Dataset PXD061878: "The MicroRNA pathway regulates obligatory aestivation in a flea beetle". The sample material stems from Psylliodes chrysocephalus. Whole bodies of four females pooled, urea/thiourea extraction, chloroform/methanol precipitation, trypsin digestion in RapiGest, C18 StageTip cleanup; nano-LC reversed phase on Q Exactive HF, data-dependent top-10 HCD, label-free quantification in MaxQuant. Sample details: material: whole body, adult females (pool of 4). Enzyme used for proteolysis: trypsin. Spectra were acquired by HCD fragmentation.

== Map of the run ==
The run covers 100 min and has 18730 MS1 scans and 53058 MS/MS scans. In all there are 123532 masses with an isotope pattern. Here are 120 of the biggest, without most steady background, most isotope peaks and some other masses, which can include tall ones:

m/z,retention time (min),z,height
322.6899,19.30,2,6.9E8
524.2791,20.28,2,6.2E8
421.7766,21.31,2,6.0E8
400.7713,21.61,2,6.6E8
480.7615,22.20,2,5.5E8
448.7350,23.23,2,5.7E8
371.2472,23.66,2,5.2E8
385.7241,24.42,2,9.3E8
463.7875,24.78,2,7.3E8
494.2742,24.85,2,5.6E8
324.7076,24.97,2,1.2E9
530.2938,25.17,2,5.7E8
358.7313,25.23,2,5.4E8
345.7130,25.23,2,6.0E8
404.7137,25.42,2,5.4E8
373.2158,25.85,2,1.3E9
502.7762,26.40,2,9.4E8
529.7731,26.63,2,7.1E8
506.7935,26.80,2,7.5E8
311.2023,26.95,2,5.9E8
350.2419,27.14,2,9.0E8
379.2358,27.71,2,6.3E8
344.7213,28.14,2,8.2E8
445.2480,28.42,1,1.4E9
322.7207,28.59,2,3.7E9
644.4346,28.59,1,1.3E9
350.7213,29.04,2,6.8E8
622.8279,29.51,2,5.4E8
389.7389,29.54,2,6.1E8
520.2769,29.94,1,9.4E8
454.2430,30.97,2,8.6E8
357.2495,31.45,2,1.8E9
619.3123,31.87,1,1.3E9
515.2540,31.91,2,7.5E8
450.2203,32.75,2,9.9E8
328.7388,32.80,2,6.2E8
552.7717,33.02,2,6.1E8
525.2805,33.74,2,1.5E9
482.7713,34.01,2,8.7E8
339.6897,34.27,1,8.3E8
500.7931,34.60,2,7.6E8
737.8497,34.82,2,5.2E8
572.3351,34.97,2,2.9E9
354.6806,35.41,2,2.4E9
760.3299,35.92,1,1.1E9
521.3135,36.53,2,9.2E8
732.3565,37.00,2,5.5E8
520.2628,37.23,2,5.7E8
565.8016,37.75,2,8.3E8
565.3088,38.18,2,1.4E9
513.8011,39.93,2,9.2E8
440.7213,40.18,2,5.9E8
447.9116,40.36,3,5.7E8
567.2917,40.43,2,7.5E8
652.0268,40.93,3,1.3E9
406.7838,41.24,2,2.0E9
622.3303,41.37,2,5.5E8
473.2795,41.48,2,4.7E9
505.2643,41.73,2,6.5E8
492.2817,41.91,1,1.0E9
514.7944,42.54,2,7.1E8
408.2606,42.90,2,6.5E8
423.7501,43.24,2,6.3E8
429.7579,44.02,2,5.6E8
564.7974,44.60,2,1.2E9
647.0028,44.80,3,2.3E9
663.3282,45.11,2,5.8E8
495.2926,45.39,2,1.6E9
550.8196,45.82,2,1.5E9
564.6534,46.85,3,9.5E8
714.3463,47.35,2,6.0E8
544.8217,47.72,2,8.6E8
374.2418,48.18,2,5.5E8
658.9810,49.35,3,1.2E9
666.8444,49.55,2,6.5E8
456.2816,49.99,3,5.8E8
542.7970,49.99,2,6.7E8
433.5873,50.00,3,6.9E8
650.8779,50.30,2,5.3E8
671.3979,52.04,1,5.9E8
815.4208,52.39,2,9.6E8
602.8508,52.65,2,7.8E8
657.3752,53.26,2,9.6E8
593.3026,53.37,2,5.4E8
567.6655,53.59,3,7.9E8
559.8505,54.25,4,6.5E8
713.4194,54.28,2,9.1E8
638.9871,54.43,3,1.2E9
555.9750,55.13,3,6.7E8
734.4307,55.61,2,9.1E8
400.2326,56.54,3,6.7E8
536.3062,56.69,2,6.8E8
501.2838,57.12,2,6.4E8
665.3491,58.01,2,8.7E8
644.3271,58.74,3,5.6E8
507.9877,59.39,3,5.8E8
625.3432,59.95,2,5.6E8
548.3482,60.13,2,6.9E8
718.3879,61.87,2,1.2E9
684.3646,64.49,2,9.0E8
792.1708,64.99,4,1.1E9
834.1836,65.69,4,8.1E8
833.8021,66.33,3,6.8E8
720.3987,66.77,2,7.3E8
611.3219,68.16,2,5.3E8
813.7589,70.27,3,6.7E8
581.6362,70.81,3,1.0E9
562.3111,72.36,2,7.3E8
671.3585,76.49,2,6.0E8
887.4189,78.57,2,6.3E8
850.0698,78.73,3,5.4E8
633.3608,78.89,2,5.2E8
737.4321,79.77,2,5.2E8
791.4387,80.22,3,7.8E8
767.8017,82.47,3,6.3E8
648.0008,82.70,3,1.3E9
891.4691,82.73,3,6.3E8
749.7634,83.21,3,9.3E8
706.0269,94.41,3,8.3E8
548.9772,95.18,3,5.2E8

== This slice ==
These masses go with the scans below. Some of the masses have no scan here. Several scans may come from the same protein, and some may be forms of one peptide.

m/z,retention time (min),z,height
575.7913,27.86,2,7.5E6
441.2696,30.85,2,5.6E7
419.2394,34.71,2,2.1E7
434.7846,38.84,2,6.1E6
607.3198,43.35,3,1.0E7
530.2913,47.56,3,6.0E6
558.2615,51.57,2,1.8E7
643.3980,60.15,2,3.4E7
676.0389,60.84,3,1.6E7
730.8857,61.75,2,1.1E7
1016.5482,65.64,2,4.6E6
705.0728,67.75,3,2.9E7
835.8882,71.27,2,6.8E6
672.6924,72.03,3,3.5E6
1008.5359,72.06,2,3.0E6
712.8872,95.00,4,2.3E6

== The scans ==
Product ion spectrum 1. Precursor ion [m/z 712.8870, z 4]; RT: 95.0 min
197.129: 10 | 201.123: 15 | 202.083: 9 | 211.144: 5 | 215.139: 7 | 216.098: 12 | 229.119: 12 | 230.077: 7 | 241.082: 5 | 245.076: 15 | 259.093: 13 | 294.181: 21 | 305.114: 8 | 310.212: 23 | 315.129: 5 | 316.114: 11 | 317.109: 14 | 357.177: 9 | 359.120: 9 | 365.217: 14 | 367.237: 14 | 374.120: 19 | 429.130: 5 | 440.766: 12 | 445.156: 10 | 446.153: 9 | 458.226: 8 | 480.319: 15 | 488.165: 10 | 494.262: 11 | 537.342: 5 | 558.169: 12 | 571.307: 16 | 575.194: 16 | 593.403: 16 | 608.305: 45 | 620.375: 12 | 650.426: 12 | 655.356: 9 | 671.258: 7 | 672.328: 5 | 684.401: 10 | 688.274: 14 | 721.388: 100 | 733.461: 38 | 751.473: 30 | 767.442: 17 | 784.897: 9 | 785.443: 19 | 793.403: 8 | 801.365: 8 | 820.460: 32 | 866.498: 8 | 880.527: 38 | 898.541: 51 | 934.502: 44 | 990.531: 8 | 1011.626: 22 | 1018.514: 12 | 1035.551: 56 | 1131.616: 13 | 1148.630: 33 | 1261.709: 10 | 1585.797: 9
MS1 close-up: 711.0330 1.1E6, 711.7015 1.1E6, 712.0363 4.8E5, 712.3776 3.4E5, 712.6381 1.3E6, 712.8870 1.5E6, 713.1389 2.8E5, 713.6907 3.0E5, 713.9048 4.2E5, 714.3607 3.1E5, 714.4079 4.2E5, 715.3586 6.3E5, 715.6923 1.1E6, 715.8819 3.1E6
Assigned peaks: {"y_2": 294.18, "y_3": 365.22, "y_4": 494.26, "y_5": 608.31, "y_6": 721.39, "y_7": 820.46, "y_8": 934.50, "y_9": 1035.55, "y_10": 1148.63, "y_11": 1261.71, "b_2": 211.14, "b_3": 310.21, "b_5": 480.32, "b_6": 593.40, "b_7": 650.43, "b_8": 751.47, "b_9": 898.54, "b_10": 1011.63, "y_9-NH3": 1018.51, "y_10-NH3": 1131.62, "b_8-H2O": 733.46, "b_9-H2O": 880.53, "int. PV": 197.13, "int. LS": 201.12, "int. SN": 202.08, "int. LT": 215.14, "int. TN": 216.10, "int. ND": 230.08, "int. EE-H2O": 241.08, "int. DE": 245.08, "int. EE": 259.09, "int. NEA": 315.13, "int. SND": 317.11, "int. LNE": 357.18, "int. NDE": 359.12, "int. PVLG": 367.24, "int. DEE": 374.12, "int. SNDE": 446.15, "int. NDEE": 488.17, "int. PVLGLG": 537.34}
First choice: IPVLGLGTFLSNDEEILTNVLNEAFK picked at isotope +2 - 0.98
Protein: NADP-dependent oxidoreductase domain-containing protein (PSYICH_LOCUS6435, A0A9P0CMC3)

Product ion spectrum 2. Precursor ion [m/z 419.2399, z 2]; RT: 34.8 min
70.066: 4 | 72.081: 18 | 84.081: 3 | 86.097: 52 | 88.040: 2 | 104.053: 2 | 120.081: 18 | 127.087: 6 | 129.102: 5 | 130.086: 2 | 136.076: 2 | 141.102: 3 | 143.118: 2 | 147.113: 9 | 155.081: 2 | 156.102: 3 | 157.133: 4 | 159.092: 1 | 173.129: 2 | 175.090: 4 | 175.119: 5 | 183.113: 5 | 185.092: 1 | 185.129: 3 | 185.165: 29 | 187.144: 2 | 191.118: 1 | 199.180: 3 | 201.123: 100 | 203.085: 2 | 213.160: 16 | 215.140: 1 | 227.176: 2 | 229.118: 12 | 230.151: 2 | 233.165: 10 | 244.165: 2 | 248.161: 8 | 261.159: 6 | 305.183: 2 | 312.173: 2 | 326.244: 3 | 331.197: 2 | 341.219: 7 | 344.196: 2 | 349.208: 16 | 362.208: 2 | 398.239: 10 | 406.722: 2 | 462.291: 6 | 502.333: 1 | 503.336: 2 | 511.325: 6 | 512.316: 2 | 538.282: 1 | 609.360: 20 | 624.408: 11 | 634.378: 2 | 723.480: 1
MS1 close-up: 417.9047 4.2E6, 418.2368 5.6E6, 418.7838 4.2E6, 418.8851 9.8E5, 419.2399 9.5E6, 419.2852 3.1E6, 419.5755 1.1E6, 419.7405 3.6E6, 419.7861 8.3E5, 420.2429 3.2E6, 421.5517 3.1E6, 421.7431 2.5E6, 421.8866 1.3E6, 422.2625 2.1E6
Assigned peaks: {"y_1": 147.11, "y_2": 248.16, "y_3": 349.21, "y_4": 462.29, "y_5": 609.36, "y_5^2": 305.18, "b_2": 229.12, "y_1-H2O": 129.10, "y_1-NH3": 130.09, "y_2-H2O": 230.15, "y_3-H2O": 331.20, "a_1": 88.04, "a_2": 201.12, "int. IT-CO": 187.14, "int. IT": 215.14, "int. LF-CO": 233.17, "int. LF": 261.16, "int. FIT-H2O": 344.20, "int. FIT": 362.21, "immonium K-NH3": 84.08, "immonium L/I": 86.10, "immonium F": 120.08}
First choice: DLFITTK - 0.50; alternatively DIFITTK - 0.50
The sequence fits with Ile and with Leu.
Protein: NADP-dependent oxidoreductase domain-containing protein (PSYICH_LOCUS6435, A0A9P0CMC3)
Likely co-fragmented peptide: LVILGPPK, 2+, precursor 418.78. Ions: b_2 213.16, y_2 244.17, b_3 326.24, y_3 341.22, y_4 398.24, y_5 511.33, y_6 624.41, y_7 723.48

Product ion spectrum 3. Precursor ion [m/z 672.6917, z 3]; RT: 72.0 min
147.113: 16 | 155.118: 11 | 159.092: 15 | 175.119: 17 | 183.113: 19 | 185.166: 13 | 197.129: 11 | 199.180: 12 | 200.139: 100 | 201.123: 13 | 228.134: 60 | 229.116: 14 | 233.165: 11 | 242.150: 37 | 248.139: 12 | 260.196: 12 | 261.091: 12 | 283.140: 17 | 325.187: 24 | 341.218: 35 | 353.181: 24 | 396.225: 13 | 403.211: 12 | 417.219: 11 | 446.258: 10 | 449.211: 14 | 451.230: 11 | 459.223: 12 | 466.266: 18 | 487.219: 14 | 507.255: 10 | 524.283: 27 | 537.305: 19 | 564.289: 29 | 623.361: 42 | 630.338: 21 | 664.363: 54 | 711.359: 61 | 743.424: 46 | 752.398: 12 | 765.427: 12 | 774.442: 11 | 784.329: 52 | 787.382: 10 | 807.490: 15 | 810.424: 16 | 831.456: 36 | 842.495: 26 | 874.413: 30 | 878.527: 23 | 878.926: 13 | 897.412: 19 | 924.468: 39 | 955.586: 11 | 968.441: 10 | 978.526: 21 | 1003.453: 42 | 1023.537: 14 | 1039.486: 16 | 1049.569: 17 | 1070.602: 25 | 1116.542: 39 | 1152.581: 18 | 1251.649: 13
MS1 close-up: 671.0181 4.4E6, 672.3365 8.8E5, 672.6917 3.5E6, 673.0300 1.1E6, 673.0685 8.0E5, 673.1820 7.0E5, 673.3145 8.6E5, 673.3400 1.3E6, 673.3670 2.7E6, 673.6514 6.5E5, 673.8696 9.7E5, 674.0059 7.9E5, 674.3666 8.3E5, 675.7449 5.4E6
Assigned peaks: {"y_1": 175.12, "y_3": 417.22, "y_4": 564.29, "y_5": 711.36, "y_6": 810.42, "y_7": 924.47, "y_8": 1023.54, "y_9": 1152.58, "y_10": 1251.65, "b_2": 242.15, "b_5": 524.28, "b_7": 765.43, "b_5-NH3": 507.26, "int. PAN": 283.14, "int. LQV": 341.22, "int. PANL": 396.23}
First choice: IQPANLQVEVNVFFQNR - 0.99
Protein: NADP-dependent oxidoreductase domain-containing protein (PSYICH_LOCUS6435, A0A9P0CMC3)

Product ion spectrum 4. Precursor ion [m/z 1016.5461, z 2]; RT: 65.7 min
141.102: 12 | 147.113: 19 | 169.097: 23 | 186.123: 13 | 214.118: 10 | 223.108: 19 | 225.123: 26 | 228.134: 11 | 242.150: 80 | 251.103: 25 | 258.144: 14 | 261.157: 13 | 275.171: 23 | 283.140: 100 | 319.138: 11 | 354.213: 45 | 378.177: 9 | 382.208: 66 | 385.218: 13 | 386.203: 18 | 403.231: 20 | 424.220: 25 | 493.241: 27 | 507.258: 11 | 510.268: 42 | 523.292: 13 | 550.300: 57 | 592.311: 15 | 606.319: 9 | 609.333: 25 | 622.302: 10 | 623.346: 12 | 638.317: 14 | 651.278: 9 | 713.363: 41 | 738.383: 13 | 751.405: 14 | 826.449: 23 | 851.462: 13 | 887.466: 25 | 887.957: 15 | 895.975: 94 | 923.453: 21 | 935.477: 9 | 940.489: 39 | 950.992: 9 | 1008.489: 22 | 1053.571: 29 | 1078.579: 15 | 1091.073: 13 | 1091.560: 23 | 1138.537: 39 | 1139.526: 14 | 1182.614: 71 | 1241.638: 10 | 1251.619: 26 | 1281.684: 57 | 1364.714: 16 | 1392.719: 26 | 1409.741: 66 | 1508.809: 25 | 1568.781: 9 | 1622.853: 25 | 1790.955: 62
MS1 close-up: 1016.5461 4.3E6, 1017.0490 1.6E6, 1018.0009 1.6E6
Assigned peaks: {"y_1": 147.11, "y_2": 275.17, "y_3": 403.23, "y_4": 550.30, "y_5": 713.36, "y_6": 826.45, "y_7": 940.49, "y_8": 1053.57, "y_9": 1182.61, "y_10": 1281.68, "y_11": 1409.74, "y_12": 1508.81, "y_13": 1622.85, "y_15": 1790.96, "y_15^2": 895.98, "b_2": 242.15, "b_6": 623.35, "b_7": 751.41, "y_2-NH3": 258.14, "y_3-H2O": 385.22, "y_3-NH3": 386.20, "y_7-NH3": 923.45, "y_11-NH3": 1392.72, "y_15-NH3^2": 887.47, "y_16-H2O^2": 950.99, "b_2-NH3": 225.12, "b_5-NH3": 507.26, "b_6-NH3": 606.32, "int. PA-CO": 141.10, "int. PA": 169.10, "int. NV-CO": 186.12, "int. NV": 214.12, "int. VQ": 228.13, "int. PAN": 283.14, "int. PANV": 382.21, "int. LYF": 424.22, "int. PANVQ": 510.27, "int. PANVQV": 609.33}
First choice: IQPANVQVELNLYFQQK - 0.99
Protein: a variant or close relative of NADP-dependent oxidoreductase domain-containing protein (PSYICH_LOCUS6435, A0A9P0CMC3)

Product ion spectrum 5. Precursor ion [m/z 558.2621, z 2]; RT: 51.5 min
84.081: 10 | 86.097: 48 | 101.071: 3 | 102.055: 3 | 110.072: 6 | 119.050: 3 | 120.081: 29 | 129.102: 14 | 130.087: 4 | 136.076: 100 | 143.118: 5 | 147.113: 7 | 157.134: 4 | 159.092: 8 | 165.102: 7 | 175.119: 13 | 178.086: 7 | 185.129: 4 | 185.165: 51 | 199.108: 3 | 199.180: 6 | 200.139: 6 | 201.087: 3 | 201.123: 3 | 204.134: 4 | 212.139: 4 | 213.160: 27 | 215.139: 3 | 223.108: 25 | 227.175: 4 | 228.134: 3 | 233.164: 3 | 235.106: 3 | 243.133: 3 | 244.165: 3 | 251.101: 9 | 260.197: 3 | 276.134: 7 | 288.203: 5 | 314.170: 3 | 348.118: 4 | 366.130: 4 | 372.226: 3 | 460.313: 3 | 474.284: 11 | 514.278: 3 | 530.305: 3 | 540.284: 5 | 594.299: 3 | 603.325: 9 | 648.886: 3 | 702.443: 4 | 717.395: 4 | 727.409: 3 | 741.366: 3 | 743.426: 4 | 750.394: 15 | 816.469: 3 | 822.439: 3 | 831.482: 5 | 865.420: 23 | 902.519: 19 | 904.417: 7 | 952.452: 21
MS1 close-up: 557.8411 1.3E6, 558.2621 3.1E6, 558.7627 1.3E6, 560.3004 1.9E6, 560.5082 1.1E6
Assigned peaks: {"y_1": 175.12, "y_2": 288.20, "y_3": 474.28, "y_4": 603.33, "y_5": 750.39, "y_6": 865.42, "y_7": 952.45, "b_2": 251.10, "b_3": 366.13, "b_3-H2O": 348.12, "a_2": 223.11, "immonium L/I": 86.10, "immonium E": 102.06, "immonium F": 120.08, "immonium Y": 136.08, "immonium W": 159.09}
First choice: YSDFEWLR - 0.99
Protein: Sorting nexin-3 (PSYICH_LOCUS14486, A0A9P0D3R8)

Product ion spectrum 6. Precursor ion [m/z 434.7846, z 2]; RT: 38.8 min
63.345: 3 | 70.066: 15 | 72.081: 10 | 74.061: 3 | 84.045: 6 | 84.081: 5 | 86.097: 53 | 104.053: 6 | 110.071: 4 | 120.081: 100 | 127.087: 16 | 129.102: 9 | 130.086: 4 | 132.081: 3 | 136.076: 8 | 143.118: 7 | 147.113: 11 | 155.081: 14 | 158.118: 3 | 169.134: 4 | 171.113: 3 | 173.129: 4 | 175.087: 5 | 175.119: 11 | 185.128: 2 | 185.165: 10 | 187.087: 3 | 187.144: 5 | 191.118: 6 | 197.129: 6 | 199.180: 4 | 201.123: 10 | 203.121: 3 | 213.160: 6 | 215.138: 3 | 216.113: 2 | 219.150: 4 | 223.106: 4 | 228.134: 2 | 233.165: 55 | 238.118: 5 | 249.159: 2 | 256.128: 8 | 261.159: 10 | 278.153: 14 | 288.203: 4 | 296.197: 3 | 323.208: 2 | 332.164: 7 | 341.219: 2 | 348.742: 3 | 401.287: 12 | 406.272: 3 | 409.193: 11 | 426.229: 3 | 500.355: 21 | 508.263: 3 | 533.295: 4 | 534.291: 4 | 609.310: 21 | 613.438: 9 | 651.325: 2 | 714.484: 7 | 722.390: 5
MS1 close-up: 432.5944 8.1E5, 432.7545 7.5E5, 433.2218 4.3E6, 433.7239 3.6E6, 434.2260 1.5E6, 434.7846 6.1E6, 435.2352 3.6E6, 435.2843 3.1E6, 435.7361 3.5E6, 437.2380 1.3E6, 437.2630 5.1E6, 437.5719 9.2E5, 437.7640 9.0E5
Assigned peaks: {"y_1": 175.12, "y_2": 288.20, "y_3": 401.29, "y_4": 500.36, "y_5": 613.44, "y_6": 714.48, "y_7^2": 406.27, "b_2": 155.08, "b_3": 256.13, "y_6-H2O^2": 348.74, "b_3-H2O": 238.12, "a_2": 127.09, "a_3": 228.13, "immonium P": 70.07, "immonium V": 72.08, "immonium T": 74.06, "immonium L/I": 86.10}
First choice: GPTLVILR - 0.99
Protein: TLDc domain-containing protein (PSYICH_LOCUS10578, A0A9P0GI81)

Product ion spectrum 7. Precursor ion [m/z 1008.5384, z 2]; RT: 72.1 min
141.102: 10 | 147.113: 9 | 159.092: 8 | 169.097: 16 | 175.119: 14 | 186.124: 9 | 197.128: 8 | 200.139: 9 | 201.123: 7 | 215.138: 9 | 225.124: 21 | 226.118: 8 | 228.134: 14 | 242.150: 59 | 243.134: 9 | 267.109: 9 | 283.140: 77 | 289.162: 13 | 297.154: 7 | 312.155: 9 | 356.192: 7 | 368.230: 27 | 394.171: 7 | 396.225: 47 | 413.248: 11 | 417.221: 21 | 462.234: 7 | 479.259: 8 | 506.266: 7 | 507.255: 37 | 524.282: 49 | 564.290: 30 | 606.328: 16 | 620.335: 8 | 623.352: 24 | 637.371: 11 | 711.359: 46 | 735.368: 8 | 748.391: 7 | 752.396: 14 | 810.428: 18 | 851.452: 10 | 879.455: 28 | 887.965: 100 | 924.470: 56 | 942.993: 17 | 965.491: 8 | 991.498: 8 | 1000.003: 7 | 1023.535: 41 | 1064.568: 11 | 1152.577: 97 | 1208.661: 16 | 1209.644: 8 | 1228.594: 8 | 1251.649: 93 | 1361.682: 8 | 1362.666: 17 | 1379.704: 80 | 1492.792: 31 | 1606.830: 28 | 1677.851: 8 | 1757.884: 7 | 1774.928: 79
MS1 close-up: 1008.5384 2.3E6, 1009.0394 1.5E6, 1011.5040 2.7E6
Same neutral mass as scan 3, at another charge and at about the same time. The peaks in common include scan 3's y_3, y_4, y_5, y_6, y_7, y_8, y_9 and y_10.
Assigned peaks: {"y_1": 175.12, "y_2": 289.16, "y_3": 417.22, "y_4": 564.29, "y_5": 711.36, "y_6": 810.43, "y_7": 924.47, "y_8": 1023.54, "y_9": 1152.58, "y_10": 1251.65, "y_11": 1379.70, "y_12": 1492.79, "y_13": 1606.83, "y_15": 1774.93, "y_15^2": 887.97, "b_2": 242.15, "b_5": 524.28, "b_6": 637.37, "y_11-H2O": 1361.68, "y_11-NH3": 1362.67, "y_15-NH3": 1757.88, "y_15-NH3^2": 879.46, "y_16-H2O^2": 942.99, "b_2-NH3": 225.12, "b_5-H2O": 506.27, "b_5-NH3": 507.26, "b_6-NH3": 620.34, "b_7-NH3": 748.39, "int. PA-CO": 141.10, "int. PA": 169.10, "int. NL-CO": 200.14, "int. QP": 226.12, "int. NL": 228.13, "int. PAN": 283.14, "int. QPA": 297.15, "int. NLQ": 356.19, "int. PANL": 396.23, "int. PANLQV": 623.35}
First choice: IQPANLQVEVNVFFQNR - 0.99
Protein: NADP-dependent oxidoreductase domain-containing protein (PSYICH_LOCUS6435, A0A9P0CMC3)

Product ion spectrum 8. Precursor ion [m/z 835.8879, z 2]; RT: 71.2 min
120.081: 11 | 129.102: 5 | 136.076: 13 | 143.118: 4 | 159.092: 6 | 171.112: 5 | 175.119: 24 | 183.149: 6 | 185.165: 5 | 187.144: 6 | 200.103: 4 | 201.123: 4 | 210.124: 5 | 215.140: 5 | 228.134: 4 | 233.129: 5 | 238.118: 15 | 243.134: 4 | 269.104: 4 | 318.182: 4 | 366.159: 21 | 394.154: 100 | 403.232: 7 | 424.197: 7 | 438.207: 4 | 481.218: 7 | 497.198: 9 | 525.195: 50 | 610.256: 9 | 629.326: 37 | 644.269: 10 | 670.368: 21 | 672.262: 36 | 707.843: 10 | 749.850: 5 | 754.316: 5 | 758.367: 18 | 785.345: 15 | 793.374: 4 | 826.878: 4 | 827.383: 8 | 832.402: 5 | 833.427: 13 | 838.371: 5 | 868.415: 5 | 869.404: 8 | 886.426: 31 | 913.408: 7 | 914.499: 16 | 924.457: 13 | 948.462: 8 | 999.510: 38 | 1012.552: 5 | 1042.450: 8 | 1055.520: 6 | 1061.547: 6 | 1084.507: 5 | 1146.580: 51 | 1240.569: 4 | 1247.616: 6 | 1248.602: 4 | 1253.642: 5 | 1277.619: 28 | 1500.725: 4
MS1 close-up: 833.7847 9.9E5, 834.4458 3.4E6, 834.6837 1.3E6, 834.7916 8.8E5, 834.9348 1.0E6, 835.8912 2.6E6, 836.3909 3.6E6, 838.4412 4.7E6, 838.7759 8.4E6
Assigned peaks: {"y_1": 175.12, "y_3": 403.23, "y_5": 629.33, "y_6": 758.37, "y_7": 886.43, "y_8": 999.51, "y_9": 1146.58, "y_10": 1277.62, "y_11^2": 707.84, "b_3": 394.15, "b_4": 525.20, "b_5": 672.26, "b_6": 785.35, "b_7": 913.41, "b_8": 1042.45, "y_7-H2O": 868.42, "y_7-NH3": 869.40, "a_3": 366.16, "a_4": 497.20, "a_5": 644.27, "parent-H2O^2": 826.88, "int. EI-CO": 215.14, "int. EI": 243.13, "int. HM": 269.10, "immonium F": 120.08}
First choice: C(pyrocam)LHMFLQEPEIDR - 0.75
Protein: Sorting nexin-3 (PSYICH_LOCUS14486, A0A9P0D3R8), if the peptide is right

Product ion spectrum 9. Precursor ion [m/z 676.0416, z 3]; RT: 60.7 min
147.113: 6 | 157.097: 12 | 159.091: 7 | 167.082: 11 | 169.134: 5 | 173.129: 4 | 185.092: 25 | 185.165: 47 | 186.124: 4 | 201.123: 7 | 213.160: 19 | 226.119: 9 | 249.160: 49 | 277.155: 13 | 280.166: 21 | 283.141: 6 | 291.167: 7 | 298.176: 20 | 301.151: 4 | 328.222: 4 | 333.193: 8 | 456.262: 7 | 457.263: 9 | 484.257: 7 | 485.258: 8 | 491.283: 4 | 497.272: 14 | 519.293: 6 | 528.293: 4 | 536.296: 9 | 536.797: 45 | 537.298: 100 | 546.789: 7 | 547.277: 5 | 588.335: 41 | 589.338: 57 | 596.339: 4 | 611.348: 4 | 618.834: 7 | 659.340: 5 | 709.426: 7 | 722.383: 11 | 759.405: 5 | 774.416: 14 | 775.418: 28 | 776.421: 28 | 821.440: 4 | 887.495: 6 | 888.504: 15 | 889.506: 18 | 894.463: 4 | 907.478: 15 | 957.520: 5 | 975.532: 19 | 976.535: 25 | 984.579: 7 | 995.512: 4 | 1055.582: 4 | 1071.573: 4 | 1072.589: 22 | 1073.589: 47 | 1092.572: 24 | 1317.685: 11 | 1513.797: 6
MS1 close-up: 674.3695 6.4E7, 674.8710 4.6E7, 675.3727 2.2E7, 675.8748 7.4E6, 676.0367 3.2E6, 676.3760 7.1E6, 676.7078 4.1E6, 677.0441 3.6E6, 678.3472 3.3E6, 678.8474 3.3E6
Assigned peaks: {"y_1": 147.11, "y_2": 333.19, "y_4": 519.29, "y_7": 894.46, "y_8": 995.51, "y_9": 1092.57, "y_9^2": 546.79, "y_11": 1317.69, "y_11^2": 659.34, "y_13": 1513.80, "y_14^2": 821.44, "y_16^2": 907.48, "b_2": 213.16, "b_7": 709.43, "a_2": 185.17, "immonium W": 159.09}
First choice: IVDGKPVPQPTDFISVWK - 0.99
Protein: NADP-dependent oxidoreductase domain-containing protein (PSYICH_LOCUS6435, A0A9P0CMC3)

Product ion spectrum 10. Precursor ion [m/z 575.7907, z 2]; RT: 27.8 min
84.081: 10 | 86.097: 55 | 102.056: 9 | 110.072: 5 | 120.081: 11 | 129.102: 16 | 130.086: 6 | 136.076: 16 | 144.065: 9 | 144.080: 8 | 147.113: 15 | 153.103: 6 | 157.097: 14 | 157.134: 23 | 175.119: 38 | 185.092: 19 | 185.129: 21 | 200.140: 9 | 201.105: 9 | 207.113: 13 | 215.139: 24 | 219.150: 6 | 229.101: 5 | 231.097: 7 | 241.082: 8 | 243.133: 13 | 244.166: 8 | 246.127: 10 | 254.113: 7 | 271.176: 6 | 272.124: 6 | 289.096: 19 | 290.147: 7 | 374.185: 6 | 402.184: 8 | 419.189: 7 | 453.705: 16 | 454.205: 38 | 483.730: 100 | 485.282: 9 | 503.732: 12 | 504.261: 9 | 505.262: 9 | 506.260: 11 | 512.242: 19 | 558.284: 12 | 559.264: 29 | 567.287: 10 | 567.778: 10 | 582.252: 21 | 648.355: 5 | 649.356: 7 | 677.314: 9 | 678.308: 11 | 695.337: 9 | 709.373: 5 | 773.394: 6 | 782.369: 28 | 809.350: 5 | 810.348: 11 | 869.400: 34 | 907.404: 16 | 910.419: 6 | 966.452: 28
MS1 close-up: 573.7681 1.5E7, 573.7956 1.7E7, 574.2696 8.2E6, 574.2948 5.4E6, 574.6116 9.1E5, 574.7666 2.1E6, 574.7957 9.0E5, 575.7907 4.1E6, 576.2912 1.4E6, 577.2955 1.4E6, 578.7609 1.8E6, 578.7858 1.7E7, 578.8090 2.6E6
Assigned peaks: {"y_1": 175.12, "y_2": 290.15, "y_3": 419.19, "y_4": 582.25, "y_5": 695.34, "y_6": 782.37, "y_7": 869.40, "y_8": 966.45, "y_8^2": 483.73, "b_2": 185.13, "y_5-NH3": 678.31, "a_2": 157.13, "int. PS-CO": 157.10, "int. PS": 185.09, "int. PSS-H2O": 254.11, "int. PSS": 272.12, "int. PSSLYE": 677.31, "immonium L/I": 86.10, "immonium E": 102.06, "immonium Y": 136.08}
First choice: LAPSSLYEDR - 0.99
Protein: NADP-dependent oxidoreductase domain-containing protein (PSYICH_LOCUS6435, A0A9P0CMC3)

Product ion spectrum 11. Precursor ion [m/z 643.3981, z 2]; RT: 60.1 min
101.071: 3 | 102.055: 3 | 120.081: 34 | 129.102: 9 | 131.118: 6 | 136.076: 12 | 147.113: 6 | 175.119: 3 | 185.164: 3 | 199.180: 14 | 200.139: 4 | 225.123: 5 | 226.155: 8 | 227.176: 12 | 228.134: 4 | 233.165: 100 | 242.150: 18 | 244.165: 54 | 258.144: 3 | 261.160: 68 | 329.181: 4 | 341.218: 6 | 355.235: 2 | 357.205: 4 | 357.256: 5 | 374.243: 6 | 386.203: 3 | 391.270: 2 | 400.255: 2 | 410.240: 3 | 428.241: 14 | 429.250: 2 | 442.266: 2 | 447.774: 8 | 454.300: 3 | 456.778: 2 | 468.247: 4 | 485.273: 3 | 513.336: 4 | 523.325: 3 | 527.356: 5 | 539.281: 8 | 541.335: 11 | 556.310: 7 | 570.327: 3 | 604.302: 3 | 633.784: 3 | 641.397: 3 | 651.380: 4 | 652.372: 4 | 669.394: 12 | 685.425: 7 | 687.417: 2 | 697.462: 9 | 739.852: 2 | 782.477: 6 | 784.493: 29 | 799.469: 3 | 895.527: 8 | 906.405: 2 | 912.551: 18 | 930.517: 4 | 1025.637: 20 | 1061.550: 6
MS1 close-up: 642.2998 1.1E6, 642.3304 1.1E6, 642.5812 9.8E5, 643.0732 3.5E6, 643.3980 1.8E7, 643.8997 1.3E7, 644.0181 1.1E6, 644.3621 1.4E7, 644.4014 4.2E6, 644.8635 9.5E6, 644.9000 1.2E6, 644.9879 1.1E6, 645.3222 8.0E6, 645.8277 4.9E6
Assigned peaks: {"y_1": 147.11, "y_2": 244.17, "y_5": 527.36, "y_7": 697.46, "y_8": 784.49, "y_9": 912.55, "y_9^2": 456.78, "y_10": 1025.64, "b_2": 261.16, "b_3": 374.24, "y_1-H2O": 129.10, "y_2-H2O": 226.16, "y_9-NH3": 895.53, "y_9-H2O^2": 447.77, "b_4-NH3": 485.27, "a_2": 233.17, "int. II-CO": 199.18, "int. II": 227.18, "int. IQ": 242.15, "int. SGL": 258.14, "int. IQS": 329.18, "int. GLVA": 341.22, "int. IIQ": 355.24, "int. IQSG": 386.20, "int. IIQS": 442.27, "immonium Q": 101.07, "immonium F": 120.08}
First choice: FIIQSGLVAIPK - 0.99
Protein: a variant or close relative of NADP-dependent oxidoreductase domain-containing protein (PSYICH_LOCUS6435, A0A9P0CMC3)

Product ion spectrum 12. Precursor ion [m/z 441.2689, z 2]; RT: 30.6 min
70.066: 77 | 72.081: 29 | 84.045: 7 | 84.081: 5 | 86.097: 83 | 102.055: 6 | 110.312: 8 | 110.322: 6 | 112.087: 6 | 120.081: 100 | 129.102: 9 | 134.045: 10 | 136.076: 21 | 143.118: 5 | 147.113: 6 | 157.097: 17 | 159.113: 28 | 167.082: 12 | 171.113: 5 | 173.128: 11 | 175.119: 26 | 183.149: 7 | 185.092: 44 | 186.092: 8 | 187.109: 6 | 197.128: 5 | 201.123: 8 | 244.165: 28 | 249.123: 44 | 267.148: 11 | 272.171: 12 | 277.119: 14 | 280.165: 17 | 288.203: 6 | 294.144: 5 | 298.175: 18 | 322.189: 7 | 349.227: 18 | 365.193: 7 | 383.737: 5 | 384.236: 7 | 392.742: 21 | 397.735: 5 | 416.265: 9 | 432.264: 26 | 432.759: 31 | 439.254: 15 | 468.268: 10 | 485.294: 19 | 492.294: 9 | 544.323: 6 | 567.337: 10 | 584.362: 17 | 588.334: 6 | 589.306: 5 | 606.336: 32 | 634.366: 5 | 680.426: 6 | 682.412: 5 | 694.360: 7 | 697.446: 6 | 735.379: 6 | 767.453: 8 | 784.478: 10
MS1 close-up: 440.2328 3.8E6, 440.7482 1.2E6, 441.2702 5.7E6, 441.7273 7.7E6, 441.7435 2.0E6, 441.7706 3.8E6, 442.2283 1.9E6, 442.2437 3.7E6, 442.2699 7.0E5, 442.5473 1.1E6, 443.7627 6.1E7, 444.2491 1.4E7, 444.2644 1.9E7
Assigned peaks: {"y_1": 175.12, "y_2": 272.17, "b_2": 157.10, "a_2": 129.10, "parent-H2O^2": 432.26, "parent-NH3^2": 432.76, "immonium P": 70.07, "immonium V": 72.08, "immonium L/I": 86.10, "immonium R-NH3": 112.09}
First choice: GVPSRLPR - 0.85
Protein: Fibrinogen C-terminal domain-containing protein (PSYICH_LOCUS6362, A0A9P0CR65)

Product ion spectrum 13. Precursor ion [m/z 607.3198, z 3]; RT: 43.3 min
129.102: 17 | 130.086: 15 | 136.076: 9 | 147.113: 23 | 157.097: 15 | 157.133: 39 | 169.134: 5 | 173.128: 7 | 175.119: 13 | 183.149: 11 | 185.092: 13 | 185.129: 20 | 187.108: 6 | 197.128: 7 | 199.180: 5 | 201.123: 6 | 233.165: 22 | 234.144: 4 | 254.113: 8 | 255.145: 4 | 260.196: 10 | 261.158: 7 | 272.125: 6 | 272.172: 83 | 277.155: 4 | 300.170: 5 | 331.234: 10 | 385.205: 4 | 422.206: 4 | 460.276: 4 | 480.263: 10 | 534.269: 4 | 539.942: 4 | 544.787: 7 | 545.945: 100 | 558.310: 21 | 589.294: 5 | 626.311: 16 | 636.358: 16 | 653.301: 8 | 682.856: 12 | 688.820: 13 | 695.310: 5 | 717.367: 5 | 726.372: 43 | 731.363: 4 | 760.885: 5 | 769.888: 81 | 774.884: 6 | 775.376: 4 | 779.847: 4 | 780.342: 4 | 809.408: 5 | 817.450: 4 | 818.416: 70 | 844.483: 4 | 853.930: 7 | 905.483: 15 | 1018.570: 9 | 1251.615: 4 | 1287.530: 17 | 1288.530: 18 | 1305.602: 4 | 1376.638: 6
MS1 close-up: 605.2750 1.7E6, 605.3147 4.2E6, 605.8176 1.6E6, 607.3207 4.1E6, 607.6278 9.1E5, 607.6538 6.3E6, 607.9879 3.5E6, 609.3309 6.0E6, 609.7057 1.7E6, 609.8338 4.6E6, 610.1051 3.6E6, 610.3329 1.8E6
Compared with scan 10, the neutral mass is about 669.37 Da heavier. Recurring here: scan 10's b_2. Shifted by that mass, divided by the ion's charge: scan 10's y_1 to 844.48 (y_7 here), y_4 to 1251.62 (y_10 here), y_8^2 to 818.42 (y_14^2 here).
Assigned peaks: {"y_1": 147.11, "y_2": 260.20, "y_3": 331.23, "y_4": 460.28, "y_7": 844.48, "y_8^2": 480.26, "y_9^2": 544.79, "y_10": 1251.62, "y_10^2": 626.31, "y_11^2": 682.86, "y_12^2": 726.37, "y_13^2": 769.89, "y_14^2": 818.42, "y_14^3": 545.95, "y_15^2": 853.93, "b_2": 185.13, "y_1-H2O": 129.10, "y_1-NH3": 130.09, "y_12-H2O^2": 717.37, "y_13-H2O^2": 760.89, "y_14-H2O^2": 809.41, "a_2": 157.13, "int. PS-CO": 157.10, "int. SL-CO": 173.13, "int. PS": 185.09, "int. SL": 201.12, "int. PSS-H2O": 254.11, "int. PSS": 272.13, "int. LY": 277.16, "int. PSSL": 385.21, "immonium Y": 136.08}
First choice: LAPSSLYEDRVEEALK - 0.99
Protein: NADP-dependent oxidoreductase domain-containing protein (PSYICH_LOCUS6435, A0A9P0CMC3)

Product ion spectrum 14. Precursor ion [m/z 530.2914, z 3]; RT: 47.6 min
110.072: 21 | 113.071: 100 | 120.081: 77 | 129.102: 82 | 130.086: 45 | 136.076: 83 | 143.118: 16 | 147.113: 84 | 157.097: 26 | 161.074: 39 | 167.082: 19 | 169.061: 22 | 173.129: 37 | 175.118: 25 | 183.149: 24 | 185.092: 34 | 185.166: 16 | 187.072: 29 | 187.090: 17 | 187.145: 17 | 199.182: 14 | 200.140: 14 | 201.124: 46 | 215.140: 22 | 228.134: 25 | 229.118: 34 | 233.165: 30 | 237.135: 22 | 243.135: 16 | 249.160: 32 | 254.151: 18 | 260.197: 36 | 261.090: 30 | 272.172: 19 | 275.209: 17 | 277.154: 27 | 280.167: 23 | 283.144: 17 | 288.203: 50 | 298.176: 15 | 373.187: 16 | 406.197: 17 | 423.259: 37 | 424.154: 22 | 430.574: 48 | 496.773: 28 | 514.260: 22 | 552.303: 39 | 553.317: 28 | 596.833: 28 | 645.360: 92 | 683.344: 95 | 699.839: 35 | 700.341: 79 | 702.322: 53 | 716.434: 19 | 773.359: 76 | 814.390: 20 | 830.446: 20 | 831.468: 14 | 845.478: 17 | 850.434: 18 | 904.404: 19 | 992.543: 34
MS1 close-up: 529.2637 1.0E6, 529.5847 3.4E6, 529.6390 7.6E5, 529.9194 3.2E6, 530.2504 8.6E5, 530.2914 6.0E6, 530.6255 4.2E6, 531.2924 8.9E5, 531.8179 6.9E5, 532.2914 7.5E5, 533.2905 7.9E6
Assigned peaks: {"y_1": 147.11, "y_2": 275.21, "y_6": 716.43, "y_7": 845.48, "y_8": 992.54, "y_8^2": 496.77, "y_9^2": 553.32, "y_10^2": 596.83, "y_11^2": 645.36, "y_11^3": 430.57, "b_2": 187.07, "y_1-H2O": 129.10, "y_1-NH3": 130.09, "b_2-H2O": 169.06, "int. LPS-H2O": 280.17, "int. LPS": 298.18, "immonium F": 120.08}
First choice: EGLPSLFENEVVKK - 0.99
Protein: NADP-dependent oxidoreductase domain-containing protein (PSYICH_LOCUS6435, A0A9P0CMC3)
Likely co-fragmented peptide: GMLREDAMMEYLK, 3+, precursor 529.58. Ions: y_2 260.20, y_3 423.26, y_4 552.30, y_5 683.34, b_6 702.32, b_7 773.36, y_6 814.39, b_8 904.40

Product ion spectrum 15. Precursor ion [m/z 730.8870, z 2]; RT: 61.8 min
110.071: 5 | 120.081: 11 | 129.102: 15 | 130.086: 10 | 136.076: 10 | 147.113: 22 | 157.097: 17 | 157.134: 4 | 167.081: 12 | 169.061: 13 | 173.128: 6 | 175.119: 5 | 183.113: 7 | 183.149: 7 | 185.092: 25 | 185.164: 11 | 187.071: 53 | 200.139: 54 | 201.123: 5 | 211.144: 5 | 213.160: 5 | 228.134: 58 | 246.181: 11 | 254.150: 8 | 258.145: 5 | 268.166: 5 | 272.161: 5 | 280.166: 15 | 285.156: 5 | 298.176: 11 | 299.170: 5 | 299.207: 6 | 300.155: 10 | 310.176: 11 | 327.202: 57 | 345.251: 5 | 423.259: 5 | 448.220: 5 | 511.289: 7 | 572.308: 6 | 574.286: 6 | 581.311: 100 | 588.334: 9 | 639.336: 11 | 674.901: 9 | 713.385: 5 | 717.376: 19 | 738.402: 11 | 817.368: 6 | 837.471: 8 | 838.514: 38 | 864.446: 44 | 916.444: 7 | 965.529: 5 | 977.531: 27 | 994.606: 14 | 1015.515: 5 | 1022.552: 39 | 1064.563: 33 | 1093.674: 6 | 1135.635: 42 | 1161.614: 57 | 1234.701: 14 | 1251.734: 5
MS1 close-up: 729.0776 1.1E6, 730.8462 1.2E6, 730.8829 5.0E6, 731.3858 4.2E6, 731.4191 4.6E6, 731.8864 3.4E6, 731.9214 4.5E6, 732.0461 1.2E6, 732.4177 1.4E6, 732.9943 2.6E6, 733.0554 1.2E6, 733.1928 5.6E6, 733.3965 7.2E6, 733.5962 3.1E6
Against scan 14, this peptide measures about 128.09 Da lighter. The peaks in common include scan 14's b_2 and y_1. Moved by the same mass, divided by the ion's charge: that scan's y_6 to 588.33 (y_5 here), y_7 to 717.38 (y_6 here), y_8 to 864.45 (y_7 here), y_11^2 to 581.31 (y_10^2 here).
Assigned peaks: {"y_1": 147.11, "y_2": 246.18, "y_3": 345.25, "y_5": 588.33, "y_6": 717.38, "y_7": 864.45, "y_8": 977.53, "y_9": 1064.56, "y_10": 1161.61, "y_10^2": 581.31, "b_2": 187.07, "b_3": 300.16, "y_1-H2O": 129.10, "y_1-NH3": 130.09, "y_10-H2O^2": 572.31, "b_2-H2O": 169.06, "a_3": 272.16, "int. PS-CO": 157.10, "int. PS-H2O": 167.08, "int. SL-CO": 173.13, "int. SL-H2O": 183.11, "int. LP-CO": 183.15, "int. PS": 185.09, "int. SL": 201.12, "int. LP": 211.14, "int. GLP": 268.17, "int. LPS-H2O": 280.17, "int. LPS": 298.18, "int. PSLFE": 574.29, "immonium F": 120.08}
First choice: EGLPSLFENEVVK - 0.99
Protein: NADP-dependent oxidoreductase domain-containing protein (PSYICH_LOCUS6435, A0A9P0CMC3)
Likely co-fragmented peptide: NLVIGQVVTDIYK, 2+, precursor 731.42. Ions: b_2 228.13, y_2 310.18, b_3 327.20, y_3 423.26, y_5 639.34, y_6 738.40, y_7 837.47, y_8 965.53, y_9 1022.55, y_10 1135.64, y_11 1234.70

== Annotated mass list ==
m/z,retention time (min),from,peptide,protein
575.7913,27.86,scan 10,LAPSSLYEDR,NADP-dependent oxidoreductase domain-containing protein (A0A9P0CMC3)
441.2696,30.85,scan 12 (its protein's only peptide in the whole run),GVPSRLPR,Fibrinogen C-terminal domain-containing protein (A0A9P0CR65) (rests on one peptide)
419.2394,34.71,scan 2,DLFITTK (I or L uncertain),NADP-dependent oxidoreductase domain-containing protein (A0A9P0CMC3)
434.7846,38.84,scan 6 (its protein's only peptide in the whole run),GPTLVILR,TLDc domain-containing protein (A0A9P0GI81) (rests on one peptide)
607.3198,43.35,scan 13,LAPSSLYEDRVEEALK,NADP-dependent oxidoreductase domain-containing protein (A0A9P0CMC3)
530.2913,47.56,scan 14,EGLPSLFENEVVKK,NADP-dependent oxidoreductase domain-containing protein (A0A9P0CMC3)
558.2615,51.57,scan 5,YSDFEWLR,Sorting nexin-3 (A0A9P0D3R8)
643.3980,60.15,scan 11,FIIQSGLVAIPK,a variant or close relative of NADP-dependent oxidoreductase domain-containing protein (A0A9P0CMC3)
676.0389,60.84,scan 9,IVDGKPVPQPTDFISVWK,NADP-dependent oxidoreductase domain-containing protein (A0A9P0CMC3)
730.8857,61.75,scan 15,EGLPSLFENEVVK,NADP-dependent oxidoreductase domain-containing protein (A0A9P0CMC3)
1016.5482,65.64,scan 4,IQPANVQVELNLYFQQK,a variant or close relative of NADP-dependent oxidoreductase domain-containing protein (A0A9P0CMC3)
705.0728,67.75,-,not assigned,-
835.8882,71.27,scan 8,C(pyrocam)LHMFLQEPEIDR (uncertain),"Sorting nexin-3 (A0A9P0D3R8), if the peptide is right"
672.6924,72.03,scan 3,IQPANLQVEVNVFFQNR,NADP-dependent oxidoreductase domain-containing protein (A0A9P0CMC3)
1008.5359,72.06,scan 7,IQPANLQVEVNVFFQNR,NADP-dependent oxidoreductase domain-containing protein (A0A9P0CMC3)
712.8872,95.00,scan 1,IPVLGLGTFLSNDEEILTNVLNEAFK picked at isotope +2,NADP-dependent oxidoreductase domain-containing protein (A0A9P0CMC3)

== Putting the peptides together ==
- Scans 1, 2, 3, 4, 7, 9, 10, 11, 13, 14 and 15: 10 peptides of NADP-dependent oxidoreductase domain-containing protein (PSYICH_LOCUS6435, A0A9P0CMC3) or of its close relatives.